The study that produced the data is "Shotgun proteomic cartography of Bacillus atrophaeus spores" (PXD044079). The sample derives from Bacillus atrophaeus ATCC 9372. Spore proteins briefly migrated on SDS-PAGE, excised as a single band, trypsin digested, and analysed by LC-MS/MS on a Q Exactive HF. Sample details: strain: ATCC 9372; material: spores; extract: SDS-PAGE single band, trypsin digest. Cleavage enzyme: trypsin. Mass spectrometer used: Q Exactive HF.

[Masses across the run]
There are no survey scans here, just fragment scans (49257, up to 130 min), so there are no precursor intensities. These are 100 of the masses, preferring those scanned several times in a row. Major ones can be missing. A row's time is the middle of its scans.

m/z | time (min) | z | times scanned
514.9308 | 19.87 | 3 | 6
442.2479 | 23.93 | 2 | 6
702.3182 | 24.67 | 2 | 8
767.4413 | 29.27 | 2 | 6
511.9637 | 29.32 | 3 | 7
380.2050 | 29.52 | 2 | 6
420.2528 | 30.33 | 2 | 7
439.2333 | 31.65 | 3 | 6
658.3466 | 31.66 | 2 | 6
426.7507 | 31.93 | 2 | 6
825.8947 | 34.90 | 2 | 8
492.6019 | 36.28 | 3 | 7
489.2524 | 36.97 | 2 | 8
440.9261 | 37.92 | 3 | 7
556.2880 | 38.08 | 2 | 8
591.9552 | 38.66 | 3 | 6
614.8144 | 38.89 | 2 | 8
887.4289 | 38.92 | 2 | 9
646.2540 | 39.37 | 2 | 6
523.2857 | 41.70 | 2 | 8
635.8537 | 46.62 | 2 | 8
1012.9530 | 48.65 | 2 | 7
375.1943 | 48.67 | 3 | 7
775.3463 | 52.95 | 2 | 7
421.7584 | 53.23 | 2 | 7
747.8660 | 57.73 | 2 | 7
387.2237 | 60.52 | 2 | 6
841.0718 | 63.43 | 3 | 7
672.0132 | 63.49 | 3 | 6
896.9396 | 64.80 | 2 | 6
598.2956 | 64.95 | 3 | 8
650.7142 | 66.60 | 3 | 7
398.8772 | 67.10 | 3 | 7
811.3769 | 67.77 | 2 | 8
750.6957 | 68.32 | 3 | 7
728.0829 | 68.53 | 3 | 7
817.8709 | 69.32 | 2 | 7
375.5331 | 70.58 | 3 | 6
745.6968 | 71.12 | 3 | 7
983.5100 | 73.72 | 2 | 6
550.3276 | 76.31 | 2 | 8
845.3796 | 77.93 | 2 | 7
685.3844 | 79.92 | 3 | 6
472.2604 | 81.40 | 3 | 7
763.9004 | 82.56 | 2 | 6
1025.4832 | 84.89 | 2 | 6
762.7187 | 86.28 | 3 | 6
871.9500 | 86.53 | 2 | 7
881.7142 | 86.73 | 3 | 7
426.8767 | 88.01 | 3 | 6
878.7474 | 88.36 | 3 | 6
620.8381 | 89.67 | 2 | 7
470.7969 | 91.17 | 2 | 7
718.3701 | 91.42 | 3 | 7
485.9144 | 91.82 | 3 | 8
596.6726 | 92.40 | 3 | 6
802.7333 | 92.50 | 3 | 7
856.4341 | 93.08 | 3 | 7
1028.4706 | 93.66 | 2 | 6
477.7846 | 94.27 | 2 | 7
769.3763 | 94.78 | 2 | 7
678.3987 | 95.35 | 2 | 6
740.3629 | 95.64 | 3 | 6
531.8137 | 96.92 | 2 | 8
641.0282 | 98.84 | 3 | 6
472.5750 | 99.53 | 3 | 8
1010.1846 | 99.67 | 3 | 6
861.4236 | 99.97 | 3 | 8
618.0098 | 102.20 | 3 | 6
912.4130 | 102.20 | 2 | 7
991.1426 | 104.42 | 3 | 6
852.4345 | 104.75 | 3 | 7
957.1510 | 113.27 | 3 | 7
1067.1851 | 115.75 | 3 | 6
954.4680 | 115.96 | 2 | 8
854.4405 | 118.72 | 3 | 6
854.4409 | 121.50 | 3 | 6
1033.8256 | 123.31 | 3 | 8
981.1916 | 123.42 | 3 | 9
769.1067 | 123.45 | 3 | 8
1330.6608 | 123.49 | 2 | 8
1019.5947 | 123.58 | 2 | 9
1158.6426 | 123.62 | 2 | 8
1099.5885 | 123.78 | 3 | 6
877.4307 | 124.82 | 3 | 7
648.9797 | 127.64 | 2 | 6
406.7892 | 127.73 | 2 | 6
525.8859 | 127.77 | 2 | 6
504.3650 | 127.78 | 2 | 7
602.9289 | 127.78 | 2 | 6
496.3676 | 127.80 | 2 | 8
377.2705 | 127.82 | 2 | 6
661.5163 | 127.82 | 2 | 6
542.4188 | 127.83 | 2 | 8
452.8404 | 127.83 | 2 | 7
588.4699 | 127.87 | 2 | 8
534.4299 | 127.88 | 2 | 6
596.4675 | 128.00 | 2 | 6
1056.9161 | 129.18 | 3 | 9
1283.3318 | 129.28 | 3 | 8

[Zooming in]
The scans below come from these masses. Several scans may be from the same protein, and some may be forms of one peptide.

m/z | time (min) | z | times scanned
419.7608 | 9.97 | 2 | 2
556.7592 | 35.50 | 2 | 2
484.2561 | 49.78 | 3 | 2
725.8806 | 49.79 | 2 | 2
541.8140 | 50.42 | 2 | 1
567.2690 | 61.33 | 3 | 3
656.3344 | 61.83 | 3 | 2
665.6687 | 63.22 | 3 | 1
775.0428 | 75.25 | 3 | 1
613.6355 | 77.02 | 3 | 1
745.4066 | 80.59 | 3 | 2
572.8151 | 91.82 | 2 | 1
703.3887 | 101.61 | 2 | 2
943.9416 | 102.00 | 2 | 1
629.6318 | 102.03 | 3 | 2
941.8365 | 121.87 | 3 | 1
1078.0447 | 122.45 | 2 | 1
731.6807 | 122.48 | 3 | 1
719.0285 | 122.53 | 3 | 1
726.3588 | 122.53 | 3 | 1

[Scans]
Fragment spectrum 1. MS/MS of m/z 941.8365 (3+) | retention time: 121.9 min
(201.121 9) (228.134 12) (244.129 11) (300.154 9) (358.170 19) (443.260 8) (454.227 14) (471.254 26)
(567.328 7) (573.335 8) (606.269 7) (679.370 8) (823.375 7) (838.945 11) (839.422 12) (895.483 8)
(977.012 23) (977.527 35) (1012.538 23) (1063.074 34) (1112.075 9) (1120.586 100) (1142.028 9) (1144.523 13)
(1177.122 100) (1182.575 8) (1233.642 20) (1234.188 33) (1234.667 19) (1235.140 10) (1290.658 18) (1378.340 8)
Assigned peaks:
573.335: y5
679.370: y12^2+
838.945: y15^2+
895.483: y16^2+
977.012: y17^2+
1012.538: y18^2+
1063.074: y19^2+
1120.586: y20^2+
1177.122: y21^2+
1233.642: y22^2+
1290.658: y23^2+
244.129: b3
358.170: b4
471.254: b5
1112.075: y20-17^2+
454.227: b5-17
443.260: a5
228.134: int. NL
300.154: int. IGE
ID: SGVNLLDTAYIYGVGRSEELIGEVLR
Est. probability: 90%

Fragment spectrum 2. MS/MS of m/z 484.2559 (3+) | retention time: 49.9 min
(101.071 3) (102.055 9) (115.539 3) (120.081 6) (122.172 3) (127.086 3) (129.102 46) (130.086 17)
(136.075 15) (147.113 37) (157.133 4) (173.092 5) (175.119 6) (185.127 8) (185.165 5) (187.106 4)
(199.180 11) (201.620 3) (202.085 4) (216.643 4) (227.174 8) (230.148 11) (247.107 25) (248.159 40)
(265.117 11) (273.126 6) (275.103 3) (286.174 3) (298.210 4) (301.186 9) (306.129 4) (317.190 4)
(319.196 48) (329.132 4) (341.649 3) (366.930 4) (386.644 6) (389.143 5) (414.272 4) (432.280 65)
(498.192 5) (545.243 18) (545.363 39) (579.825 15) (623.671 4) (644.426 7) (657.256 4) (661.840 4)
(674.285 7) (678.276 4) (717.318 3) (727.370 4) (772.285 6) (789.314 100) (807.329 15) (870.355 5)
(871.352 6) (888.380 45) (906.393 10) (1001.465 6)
Assigned peaks:
147.113: y1
248.159: y2
319.196: y3
432.280: y4
216.643: y4^2+
545.363: y5
644.426: y6
579.825: y10^2+
807.329: b6
906.393: b7
129.102: y1-18
130.086: y1-17
230.148: y2-18
301.186: y3-18
414.272: y4-18
275.103: b2-18
389.143: b3-18
545.243: b4-18
273.126: b4-18^2+
674.285: b5-18
789.314: b6-18
888.380: b7-18
1001.465: b8-18
102.055: a1
265.117: a2
157.133: int. IA-28
173.092: int. AT
185.127: int. IA
199.180: int. II-28
227.174: int. II
286.174: int. IAT
298.210: int. IIA
136.075: immonium Y
ID: EYNREDVIIATK
Est. probability: 99%

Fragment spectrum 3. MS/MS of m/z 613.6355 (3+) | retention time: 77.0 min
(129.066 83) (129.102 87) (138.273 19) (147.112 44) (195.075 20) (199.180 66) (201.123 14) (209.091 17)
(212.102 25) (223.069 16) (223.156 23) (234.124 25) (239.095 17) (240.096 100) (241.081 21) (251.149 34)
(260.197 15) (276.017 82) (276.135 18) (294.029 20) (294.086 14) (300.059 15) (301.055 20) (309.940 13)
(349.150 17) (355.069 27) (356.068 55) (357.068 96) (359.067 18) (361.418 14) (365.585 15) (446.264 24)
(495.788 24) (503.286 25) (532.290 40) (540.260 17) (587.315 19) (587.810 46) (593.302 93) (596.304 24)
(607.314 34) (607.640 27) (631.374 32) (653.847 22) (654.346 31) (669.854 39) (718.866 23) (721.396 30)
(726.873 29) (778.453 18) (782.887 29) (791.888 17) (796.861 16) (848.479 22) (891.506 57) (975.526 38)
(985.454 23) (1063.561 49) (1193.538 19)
Assigned peaks:
147.112: y1
260.197: y2
503.286: y4
631.374: y5
778.453: y6
446.264: y7^2+
1063.561: y9
532.290: y9^2+
669.854: y11^2+
726.873: y12^2+
129.102: y1-18
587.315: y10-18^2+
587.810: y10-17^2+
782.887: y13-17^2+
240.096: b2-18
241.081: b2-17
607.640: parent-18^3+
ID: EQENFQGDLFKENIK
Est. probability: 99%

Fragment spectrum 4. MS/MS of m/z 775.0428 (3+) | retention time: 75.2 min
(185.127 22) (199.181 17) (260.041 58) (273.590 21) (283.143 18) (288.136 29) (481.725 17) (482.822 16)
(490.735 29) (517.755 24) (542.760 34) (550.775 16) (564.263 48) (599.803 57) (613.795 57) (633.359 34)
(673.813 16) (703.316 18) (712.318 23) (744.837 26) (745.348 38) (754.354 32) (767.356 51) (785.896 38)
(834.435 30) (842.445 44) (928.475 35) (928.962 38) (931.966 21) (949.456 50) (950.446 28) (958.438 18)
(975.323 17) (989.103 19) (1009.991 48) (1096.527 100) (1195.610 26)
Assigned peaks:
633.359: y5
834.435: y7
949.456: y8
1096.527: y9
1195.610: y10
490.735: b9^2+
564.263: b10^2+
613.795: b11^2+
744.837: b13^2+
958.438: b17^2+
481.725: b9-18^2+
ID: AAHRKEGDDFVFDNSPEFLK as its M+1 isotope
Est. probability: 90%

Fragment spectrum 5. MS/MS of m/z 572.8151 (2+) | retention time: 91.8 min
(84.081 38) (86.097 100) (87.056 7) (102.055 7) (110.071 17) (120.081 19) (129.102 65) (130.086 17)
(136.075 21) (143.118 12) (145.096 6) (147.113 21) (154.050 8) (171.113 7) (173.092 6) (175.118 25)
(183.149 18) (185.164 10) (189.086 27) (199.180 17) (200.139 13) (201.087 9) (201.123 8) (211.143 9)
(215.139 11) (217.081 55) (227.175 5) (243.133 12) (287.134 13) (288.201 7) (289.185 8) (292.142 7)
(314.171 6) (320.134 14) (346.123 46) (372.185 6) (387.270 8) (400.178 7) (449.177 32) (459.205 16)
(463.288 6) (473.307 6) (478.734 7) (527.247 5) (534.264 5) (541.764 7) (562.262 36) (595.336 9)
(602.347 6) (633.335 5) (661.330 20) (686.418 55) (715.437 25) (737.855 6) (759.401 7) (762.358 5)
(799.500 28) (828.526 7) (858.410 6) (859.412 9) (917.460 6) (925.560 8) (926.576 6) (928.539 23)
Assigned peaks:
175.118: y1
288.201: y2
387.270: y3
686.418: y6
799.500: y7
928.539: y8
217.081: b2
346.123: b3
459.205: b4
189.086: a2
86.097: immonium L/I
102.055: immonium E
ID: SEELIGEVLR
Est. probability: 99%

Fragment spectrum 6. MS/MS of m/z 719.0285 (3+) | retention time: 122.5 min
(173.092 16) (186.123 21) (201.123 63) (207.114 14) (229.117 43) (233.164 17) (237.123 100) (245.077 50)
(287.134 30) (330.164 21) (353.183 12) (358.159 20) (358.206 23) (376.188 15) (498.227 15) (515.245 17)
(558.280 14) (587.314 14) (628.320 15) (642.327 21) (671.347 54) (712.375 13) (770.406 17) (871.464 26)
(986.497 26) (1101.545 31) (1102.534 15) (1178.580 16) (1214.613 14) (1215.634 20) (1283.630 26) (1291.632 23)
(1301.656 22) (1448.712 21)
Assigned peaks:
237.123: y2
173.092: b2
287.134: b3
515.245: b5
628.320: b6
986.497: b9
1101.545: b10
1214.613: b11
1301.656: b12
1448.712: b13
498.227: b5-17
1283.630: b12-18
642.327: b12-18^2+
201.123: int. IS
229.117: int. VE
245.077: int. ED
358.159: int. EDI
376.188: int. FID
ID: TANVELTKEDISFIDELFA
Est. probability: 99%

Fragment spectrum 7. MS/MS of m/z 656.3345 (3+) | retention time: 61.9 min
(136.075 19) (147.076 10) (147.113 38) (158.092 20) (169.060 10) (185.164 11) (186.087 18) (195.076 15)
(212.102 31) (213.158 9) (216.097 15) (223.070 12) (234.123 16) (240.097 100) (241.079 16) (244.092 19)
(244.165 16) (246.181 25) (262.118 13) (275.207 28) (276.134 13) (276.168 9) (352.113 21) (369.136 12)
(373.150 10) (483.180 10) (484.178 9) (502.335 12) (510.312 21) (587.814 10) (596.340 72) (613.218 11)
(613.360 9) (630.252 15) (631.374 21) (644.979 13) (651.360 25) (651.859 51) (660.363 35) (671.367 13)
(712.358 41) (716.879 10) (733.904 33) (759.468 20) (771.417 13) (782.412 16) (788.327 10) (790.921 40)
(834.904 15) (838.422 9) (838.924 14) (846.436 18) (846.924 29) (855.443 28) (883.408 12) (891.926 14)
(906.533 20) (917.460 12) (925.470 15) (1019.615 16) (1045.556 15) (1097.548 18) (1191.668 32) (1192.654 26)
Compared with scan 3, this peptide measures about 128.10 Da heavier. The peaks in common include scan 3's y1. Shifted by that mass, divided by the ion's charge: that scan's y4 to 631.374 (y5 here), y5 to 759.468 (y6 here), y6 to 906.533 (y7 here), y7^2+ to 510.312 (y8^2+ here), y9 to 1191.668 (y10 here).
Assigned peaks:
147.113: y1
275.207: y2
502.335: y4
631.374: y5
759.468: y6
906.533: y7
1019.615: y8
510.312: y8^2+
1191.668: y10
596.340: y10^2+
660.363: y11^2+
733.904: y12^2+
790.921: y13^2+
855.443: y14^2+
613.360: y5-18
651.360: y11-18^2+
651.859: y11-17^2+
782.412: y13-17^2+
846.436: y14-18^2+
846.924: y14-17^2+
240.097: b2-18
241.079: b2-17
369.136: b3-18
483.180: b4-18
630.252: b5-18
158.092: int. QG-28
186.087: int. QG
216.097: int. EN-28
234.123: int. NF-28
244.092: int. EN
262.118: int. NF
276.134: int. FQ
276.168: int. FK
ID: EQENFQGDLFKENIKK
Est. probability: 99%

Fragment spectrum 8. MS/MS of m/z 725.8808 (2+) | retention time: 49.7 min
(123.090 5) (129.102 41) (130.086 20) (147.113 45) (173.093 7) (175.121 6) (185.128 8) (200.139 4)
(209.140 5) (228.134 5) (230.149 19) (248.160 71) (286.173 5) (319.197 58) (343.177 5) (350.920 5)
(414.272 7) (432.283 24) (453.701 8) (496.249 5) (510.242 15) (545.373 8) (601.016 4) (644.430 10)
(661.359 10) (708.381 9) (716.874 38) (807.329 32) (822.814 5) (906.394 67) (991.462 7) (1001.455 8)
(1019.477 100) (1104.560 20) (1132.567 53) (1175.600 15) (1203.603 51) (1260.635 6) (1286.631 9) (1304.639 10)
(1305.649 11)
The same neutral mass as scan 2, in a different charge state and at about the same time. Recurring here: that scan's b6, b7, y1, y2, y3, y4 and y6.
Assigned peaks:
147.113: y1
248.160: y2
319.197: y3
432.283: y4
644.430: y6
661.359: y11^2+
807.329: b6
906.394: b7
453.701: b7^2+
1019.477: b8
510.242: b8^2+
1132.567: b9
1203.603: b10
1304.639: b11
129.102: y1-18
130.086: y1-17
230.149: y2-18
414.272: y4-18
1286.631: b11-18
1104.560: a9
1175.600: a10
716.874: parent-18^2+
173.093: int. AT
185.128: int. IA
286.173: int. IAT
1305.649: b11 iso1
ID: EYNREDVIIATK
Est. probability: 99%

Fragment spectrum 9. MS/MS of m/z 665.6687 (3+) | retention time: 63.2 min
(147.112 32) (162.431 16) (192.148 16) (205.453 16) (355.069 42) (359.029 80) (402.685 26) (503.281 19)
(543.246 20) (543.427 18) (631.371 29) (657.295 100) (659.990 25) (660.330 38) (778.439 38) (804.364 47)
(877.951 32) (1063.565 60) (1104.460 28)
Compared with scan 3, the neutral mass is about 156.10 Da heavier. Shared peaks include that scan's y1, y4, y5, y6 and y9.
Assigned peaks:
147.112: y1
503.281: y4
631.371: y5
778.439: y6
1063.565: y9
543.246: b4
657.295: b5
804.364: b6
402.685: b6^2+
1104.460: b9
659.990: parent-17^3+
660.330: parent-17^3+ iso1
ID: REQENFQGDLFKENIK
Est. probability: 99%

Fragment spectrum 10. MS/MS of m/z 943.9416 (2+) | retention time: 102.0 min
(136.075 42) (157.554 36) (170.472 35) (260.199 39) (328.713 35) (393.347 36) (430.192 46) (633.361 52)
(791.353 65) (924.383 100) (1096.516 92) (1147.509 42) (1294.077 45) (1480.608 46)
Assigned peaks:
260.199: y2
633.361: y5
1096.516: y9
430.192: b4
791.353: b7
1480.608: b13
ID: KEGDDFVFDNSPEFLK
Est. probability: 90%

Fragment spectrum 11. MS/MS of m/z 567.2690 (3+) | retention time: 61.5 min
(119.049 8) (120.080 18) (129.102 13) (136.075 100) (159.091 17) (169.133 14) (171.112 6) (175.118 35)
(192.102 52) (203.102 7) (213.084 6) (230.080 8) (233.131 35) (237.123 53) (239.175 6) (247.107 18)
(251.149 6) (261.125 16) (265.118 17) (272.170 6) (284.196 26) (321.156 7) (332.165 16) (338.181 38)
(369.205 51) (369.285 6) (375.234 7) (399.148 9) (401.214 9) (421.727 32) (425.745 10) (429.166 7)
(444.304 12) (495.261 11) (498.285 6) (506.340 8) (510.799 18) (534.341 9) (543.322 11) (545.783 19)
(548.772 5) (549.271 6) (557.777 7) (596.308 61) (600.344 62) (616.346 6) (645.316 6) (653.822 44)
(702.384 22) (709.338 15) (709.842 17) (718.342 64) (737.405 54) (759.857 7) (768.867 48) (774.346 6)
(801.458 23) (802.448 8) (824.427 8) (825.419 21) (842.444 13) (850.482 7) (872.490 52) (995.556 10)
Assigned peaks:
175.118: y1
444.304: y3
616.346: y5
842.444: y7
421.727: y7^2+
495.261: y8^2+
545.783: y9^2+
596.308: y10^2+
653.822: y11^2+
718.342: y12^2+
768.867: y13^2+
265.118: b2
825.419: y7-17
709.338: y12-18^2+
759.857: y13-18^2+
247.107: b2-18
237.123: a2
203.102: int. TT
399.148: int. PEGD
120.080: immonium F
136.075: immonium Y
709.842: y12-18^2+ iso1
ID: YTEDTTFPEGDLRR
Est. probability: 99%

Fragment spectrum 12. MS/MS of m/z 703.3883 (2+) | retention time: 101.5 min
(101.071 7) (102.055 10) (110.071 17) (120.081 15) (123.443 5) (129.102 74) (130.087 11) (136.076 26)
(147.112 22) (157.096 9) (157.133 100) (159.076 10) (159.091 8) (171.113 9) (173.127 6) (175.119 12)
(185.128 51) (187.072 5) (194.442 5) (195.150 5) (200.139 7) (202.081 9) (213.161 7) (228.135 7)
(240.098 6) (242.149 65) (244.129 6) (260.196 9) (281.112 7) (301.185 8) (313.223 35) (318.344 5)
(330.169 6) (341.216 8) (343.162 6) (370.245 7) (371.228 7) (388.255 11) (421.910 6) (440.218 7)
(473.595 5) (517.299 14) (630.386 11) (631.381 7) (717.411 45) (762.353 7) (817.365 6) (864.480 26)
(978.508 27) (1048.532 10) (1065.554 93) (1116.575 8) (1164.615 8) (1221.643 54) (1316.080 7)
Assigned peaks:
147.112: y1
260.196: y2
388.255: y3
517.299: y4
630.386: y5
717.411: y6
864.480: y7
1065.554: y9
1164.615: y10
1221.643: y11
185.128: b2
242.149: b3
341.216: b4
129.102: y1-18
130.087: y1-17
370.245: y3-18
371.228: y3-17
1048.532: y9-17
157.133: a2
313.223: a4
157.096: int. GV
171.113: int. IG
202.081: int. SN
244.129: int. GVS
101.071: immonium Q
102.055: immonium E
120.081: immonium F
ID: AIGVSNFSLEQLK
Est. probability: 99%

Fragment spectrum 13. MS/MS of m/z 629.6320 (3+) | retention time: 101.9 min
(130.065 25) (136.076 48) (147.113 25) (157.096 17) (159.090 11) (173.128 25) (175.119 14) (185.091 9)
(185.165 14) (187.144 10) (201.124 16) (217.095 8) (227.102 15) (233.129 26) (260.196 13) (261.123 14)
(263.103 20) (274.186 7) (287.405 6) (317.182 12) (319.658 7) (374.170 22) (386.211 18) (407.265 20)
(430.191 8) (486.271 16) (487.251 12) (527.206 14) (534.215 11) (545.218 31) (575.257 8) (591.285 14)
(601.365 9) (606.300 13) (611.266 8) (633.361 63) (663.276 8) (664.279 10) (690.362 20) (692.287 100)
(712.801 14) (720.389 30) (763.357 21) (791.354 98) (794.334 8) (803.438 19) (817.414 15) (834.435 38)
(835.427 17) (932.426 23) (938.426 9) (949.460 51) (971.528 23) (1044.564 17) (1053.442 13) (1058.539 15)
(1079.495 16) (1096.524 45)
The same neutral mass as scan 10, at another charge and at about the same time. The peaks in common include that scan's b4, b7, y2, y5 and y9.
Assigned peaks:
147.113: y1
260.196: y2
407.265: y3
633.361: y5
317.182: y5^2+
720.389: y6
834.435: y7
949.460: y8
1096.524: y9
430.191: b4
545.218: b5
692.287: b6
791.354: b7
938.426: b8
1053.442: b9
817.414: y7-17
932.426: y8-17
1079.495: y9-17
527.206: b5-18
763.357: a7
157.096: int. SP-28
185.091: int. SP
227.102: int. PE
263.103: int. DF
374.170: int. PEF
487.251: int. PEFL
ID: KEGDDFVFDNSPEFLK
Est. probability: 99%

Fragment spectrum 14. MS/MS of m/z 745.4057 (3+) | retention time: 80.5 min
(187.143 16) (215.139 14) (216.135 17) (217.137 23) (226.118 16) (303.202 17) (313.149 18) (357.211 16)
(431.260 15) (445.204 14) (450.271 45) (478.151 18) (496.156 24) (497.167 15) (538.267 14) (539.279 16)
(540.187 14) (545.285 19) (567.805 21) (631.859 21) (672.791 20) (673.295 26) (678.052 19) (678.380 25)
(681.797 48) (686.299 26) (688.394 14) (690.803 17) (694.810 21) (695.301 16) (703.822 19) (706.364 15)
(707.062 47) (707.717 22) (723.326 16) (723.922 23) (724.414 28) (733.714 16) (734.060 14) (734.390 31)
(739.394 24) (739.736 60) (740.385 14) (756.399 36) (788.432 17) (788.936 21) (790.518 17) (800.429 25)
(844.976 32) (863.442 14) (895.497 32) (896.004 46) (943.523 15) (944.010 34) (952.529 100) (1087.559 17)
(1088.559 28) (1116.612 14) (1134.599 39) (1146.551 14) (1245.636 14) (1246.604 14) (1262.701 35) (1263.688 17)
Assigned peaks: -
ID: not identified

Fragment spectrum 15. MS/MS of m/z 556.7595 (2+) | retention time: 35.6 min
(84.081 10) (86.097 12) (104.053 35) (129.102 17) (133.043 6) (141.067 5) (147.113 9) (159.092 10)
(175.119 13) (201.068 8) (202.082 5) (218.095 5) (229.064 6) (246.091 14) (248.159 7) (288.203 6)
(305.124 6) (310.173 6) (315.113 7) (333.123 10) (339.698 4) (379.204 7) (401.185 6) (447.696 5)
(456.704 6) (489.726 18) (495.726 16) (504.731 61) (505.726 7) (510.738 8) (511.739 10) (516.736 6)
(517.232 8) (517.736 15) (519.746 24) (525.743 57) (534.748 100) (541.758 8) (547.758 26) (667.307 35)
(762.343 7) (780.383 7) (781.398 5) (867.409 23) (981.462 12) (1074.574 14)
Assigned peaks:
147.113: y1
248.159: y2
379.204: y3
667.307: y6
780.383: y7
867.409: y8
981.462: y9
246.091: b2
333.123: b3
129.102: y1-18
229.064: b2-17
315.113: b3-18
218.095: a2
305.124: a3
547.758: parent-18^2+
84.081: immonium K-17
86.097: immonium L/I
104.053: immonium M
ID: MNSISNSMTK
Est. probability: 99%

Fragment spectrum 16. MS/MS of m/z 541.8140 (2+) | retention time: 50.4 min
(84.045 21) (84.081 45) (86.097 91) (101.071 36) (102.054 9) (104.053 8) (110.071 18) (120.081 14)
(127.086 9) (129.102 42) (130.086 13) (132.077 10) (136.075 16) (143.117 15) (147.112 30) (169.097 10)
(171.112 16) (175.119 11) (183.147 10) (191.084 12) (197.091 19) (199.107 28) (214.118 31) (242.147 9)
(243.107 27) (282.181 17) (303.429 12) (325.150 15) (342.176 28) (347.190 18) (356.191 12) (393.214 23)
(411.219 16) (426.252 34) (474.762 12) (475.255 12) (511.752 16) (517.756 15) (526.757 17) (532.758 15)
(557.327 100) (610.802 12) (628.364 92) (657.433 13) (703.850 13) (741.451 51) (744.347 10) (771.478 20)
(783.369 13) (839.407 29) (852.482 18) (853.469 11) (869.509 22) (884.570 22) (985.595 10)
Assigned peaks:
147.112: y1
347.190: y3
557.327: y5
628.364: y6
741.451: y7
869.509: y8
214.118: b2
342.176: b3
129.102: y1-18
130.086: y1-17
852.482: y8-17
426.252: y8-18^2+
197.091: b2-17
325.150: b3-17
169.097: int. AP
242.147: int. QL
243.107: int. NQ
282.181: int. LAP
356.191: int. NQL
411.219: int. PIAE
84.045: immonium E-18
84.081: immonium K-17
86.097: immonium L/I
101.071: immonium Q
102.054: immonium E
ID: VNQLAPIAEK
Est. probability: 99%

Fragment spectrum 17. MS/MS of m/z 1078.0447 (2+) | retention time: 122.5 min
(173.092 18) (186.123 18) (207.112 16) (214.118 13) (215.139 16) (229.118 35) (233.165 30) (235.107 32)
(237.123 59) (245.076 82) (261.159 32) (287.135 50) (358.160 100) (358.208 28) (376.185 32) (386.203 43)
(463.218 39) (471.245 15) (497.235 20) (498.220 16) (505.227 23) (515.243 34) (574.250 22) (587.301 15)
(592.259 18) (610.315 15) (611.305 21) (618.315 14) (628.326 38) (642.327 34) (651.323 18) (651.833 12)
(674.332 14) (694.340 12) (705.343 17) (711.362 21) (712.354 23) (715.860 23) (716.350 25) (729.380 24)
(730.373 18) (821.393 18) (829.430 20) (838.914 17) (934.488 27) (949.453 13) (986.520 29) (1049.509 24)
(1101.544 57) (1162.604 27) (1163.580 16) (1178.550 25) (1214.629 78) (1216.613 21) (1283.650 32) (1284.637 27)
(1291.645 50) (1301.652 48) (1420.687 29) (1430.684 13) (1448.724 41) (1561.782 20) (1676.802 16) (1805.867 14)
Same neutral mass as scan 6, in a different charge state and at about the same time. Shared peaks include that scan's b5, b6, b9, b10, b11, b12, b13 and y2.
Assigned peaks:
237.123: y2
173.092: b2
287.135: b3
386.203: b4
515.243: b5
628.326: b6
729.380: b7
986.520: b9
1101.544: b10
1214.629: b11
1301.652: b12
651.323: b12^2+
1448.724: b13
1561.782: b14
838.914: b15^2+
1805.867: b16
705.343: y12-17^2+
497.235: b5-18
498.220: b5-17
610.315: b6-18
611.305: b6-17
711.362: b7-18
712.354: b7-17
1283.650: b12-18
1284.637: b12-17
642.327: b12-18^2+
715.860: b13-18^2+
716.350: b13-17^2+
358.208: a4
186.123: int. NV-28
207.112: int. SF-28
214.118: int. NV
215.139: int. LT
229.118: int. VE
233.165: int. FI-28
235.107: int. SF
245.076: int. ED
261.159: int. FI
358.160: int. EDI
376.185: int. FID
463.218: int. DISF
471.245: int. IDEL
505.227: int. FIDE
ID: TANVELTKEDISFIDELFA
Est. probability: 99%

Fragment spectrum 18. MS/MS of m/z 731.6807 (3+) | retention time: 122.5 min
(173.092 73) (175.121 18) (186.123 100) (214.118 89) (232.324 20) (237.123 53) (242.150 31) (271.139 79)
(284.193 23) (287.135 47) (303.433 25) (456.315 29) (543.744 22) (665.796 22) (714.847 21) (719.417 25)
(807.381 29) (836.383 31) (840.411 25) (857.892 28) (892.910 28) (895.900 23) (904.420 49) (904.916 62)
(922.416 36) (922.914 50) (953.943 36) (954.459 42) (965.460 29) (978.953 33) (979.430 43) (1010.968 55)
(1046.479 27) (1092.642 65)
Assigned peaks:
237.123: y2
904.420: y15^2+
953.943: y16^2+
1010.968: y17^2+
1046.479: y18^2+
173.092: b2
287.135: b3
857.892: b15^2+
922.416: b16^2+
978.953: b17^2+
895.900: y15-17^2+
904.916: y15^2+ iso1
922.914: b16^2+ iso1
ID: TANVELTKEDISFIDELFA and a calcium ion in place of two protons (+37.947 Da), position not fixed by the fragments
Est. probability: 40%
Could also be: another sequence or form, probability 60%

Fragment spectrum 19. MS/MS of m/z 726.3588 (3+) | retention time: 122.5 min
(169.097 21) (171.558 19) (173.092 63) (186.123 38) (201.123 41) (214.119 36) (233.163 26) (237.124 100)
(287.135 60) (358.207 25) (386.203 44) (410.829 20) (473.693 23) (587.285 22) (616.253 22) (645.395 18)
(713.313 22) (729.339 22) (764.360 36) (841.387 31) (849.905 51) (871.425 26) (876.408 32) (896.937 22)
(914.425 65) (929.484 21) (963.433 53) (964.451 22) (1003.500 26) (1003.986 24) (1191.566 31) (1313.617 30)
Relative to scan 17, this peptide measures about 21.98 Da heavier. Recurring here: that scan's b2, b3, b4 and y2. Shifted by that mass, divided by the ion's charge: scan 17's b15^2+ to 849.905.
Assigned peaks:
237.124: y2
616.253: y5
729.339: y6
876.408: y7
963.433: y8
1191.566: y10
173.092: b2
287.135: b3
386.203: b4
849.905: b15^2+
914.425: b16^2+
841.387: b15-17^2+
358.207: a4
186.123: int. NV-28
201.123: int. IS
214.119: int. NV
ID: TANVELTKEDISFIDELFA with a sodium ion in place of a proton (+21.982 Da); the site is not settled
Est. probability: 90%

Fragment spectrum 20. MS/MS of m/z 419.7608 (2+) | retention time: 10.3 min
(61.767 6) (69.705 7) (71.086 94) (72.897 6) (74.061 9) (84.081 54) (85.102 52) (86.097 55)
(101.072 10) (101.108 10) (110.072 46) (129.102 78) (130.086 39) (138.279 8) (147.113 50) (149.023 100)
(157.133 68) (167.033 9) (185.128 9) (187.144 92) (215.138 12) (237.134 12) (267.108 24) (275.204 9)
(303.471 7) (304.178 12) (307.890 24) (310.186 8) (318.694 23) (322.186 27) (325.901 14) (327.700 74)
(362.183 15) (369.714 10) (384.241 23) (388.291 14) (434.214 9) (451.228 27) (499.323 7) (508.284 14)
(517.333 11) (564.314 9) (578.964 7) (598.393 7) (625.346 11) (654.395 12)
Assigned peaks:
147.113: y1
275.204: y2
388.291: y3
517.333: y4
654.395: y5
327.700: y5^2+
384.241: y6^2+
185.128: b2
322.186: b3
451.228: b4
564.314: b5
129.102: y1-18
130.086: y1-17
499.323: y4-18
318.694: y5-18^2+
304.178: b3-18
157.133: a2
267.108: int. HE
508.284: int. HELK
84.081: immonium K-17
86.097: immonium L/I
101.108: immonium K
110.072: immonium H
ID: ALHELKK
Est. probability: 99%

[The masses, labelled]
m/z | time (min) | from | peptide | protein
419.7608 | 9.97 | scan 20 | ALHELKK | IolS (A0ABM5M2W5)
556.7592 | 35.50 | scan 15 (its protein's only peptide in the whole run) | MNSISNSMTK | Oxidoreductase (A0ABN3Z949) (rests on one peptide)
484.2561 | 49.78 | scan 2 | EYNREDVIIATK | IolS (A0ABM5M2W5)
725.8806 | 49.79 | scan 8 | EYNREDVIIATK | IolS (A0ABM5M2W5)
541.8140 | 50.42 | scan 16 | VNQLAPIAEK | IolS (A0ABM5M2W5)
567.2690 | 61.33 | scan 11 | YTEDTTFPEGDLRR | IolS (A0ABM5M2W5)
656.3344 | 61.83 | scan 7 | EQENFQGDLFKENIKK | IolS (A0ABM5M2W5)
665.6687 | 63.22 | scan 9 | REQENFQGDLFKENIK | IolS (A0ABM5M2W5)
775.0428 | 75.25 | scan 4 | AAHRKEGDDFVFDNSPEFLK as its M+1 isotope | IolS (A0ABM5M2W5)
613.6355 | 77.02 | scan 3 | EQENFQGDLFKENIK | IolS (A0ABM5M2W5)
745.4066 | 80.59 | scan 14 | unknown | -
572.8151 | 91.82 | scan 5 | SEELIGEVLR | IolS (A0ABM5M2W5)
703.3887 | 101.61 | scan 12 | AIGVSNFSLEQLK | IolS (A0ABM5M2W5)
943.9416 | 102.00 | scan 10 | KEGDDFVFDNSPEFLK | IolS (A0ABM5M2W5)
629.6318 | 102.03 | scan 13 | KEGDDFVFDNSPEFLK | IolS (A0ABM5M2W5)
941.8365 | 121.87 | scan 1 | SGVNLLDTAYIYGVGRSEELIGEVLR | IolS (A0ABM5M2W5)
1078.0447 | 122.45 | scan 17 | TANVELTKEDISFIDELFA | IolS (A0ABM5M2W5)
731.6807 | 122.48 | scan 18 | TANVELTKEDISFIDELFA + a calcium ion in place of two protons (+37.947 Da) (site open) (only a guess) | IolS (A0ABM5M2W5), if the peptide is right
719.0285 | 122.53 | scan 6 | TANVELTKEDISFIDELFA | IolS (A0ABM5M2W5)
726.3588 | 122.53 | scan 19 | TANVELTKEDISFIDELFA and a sodium ion in place of a proton (+21.982 Da), position not fixed by the fragments | IolS (A0ABM5M2W5)

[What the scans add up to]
- Scans 1, 2, 3, 4, 5, 6, 7, 8, 9, 10, 11, 12, 13, 16, 17, 19 and 20: 13 peptides of IolS (BATR1942_17900, A0ABM5M2W5). These scans cover residues 47-104, 139-145, 151-163, 215-254 and 292-310 of its 310 residues. Scan 18 may belong here too.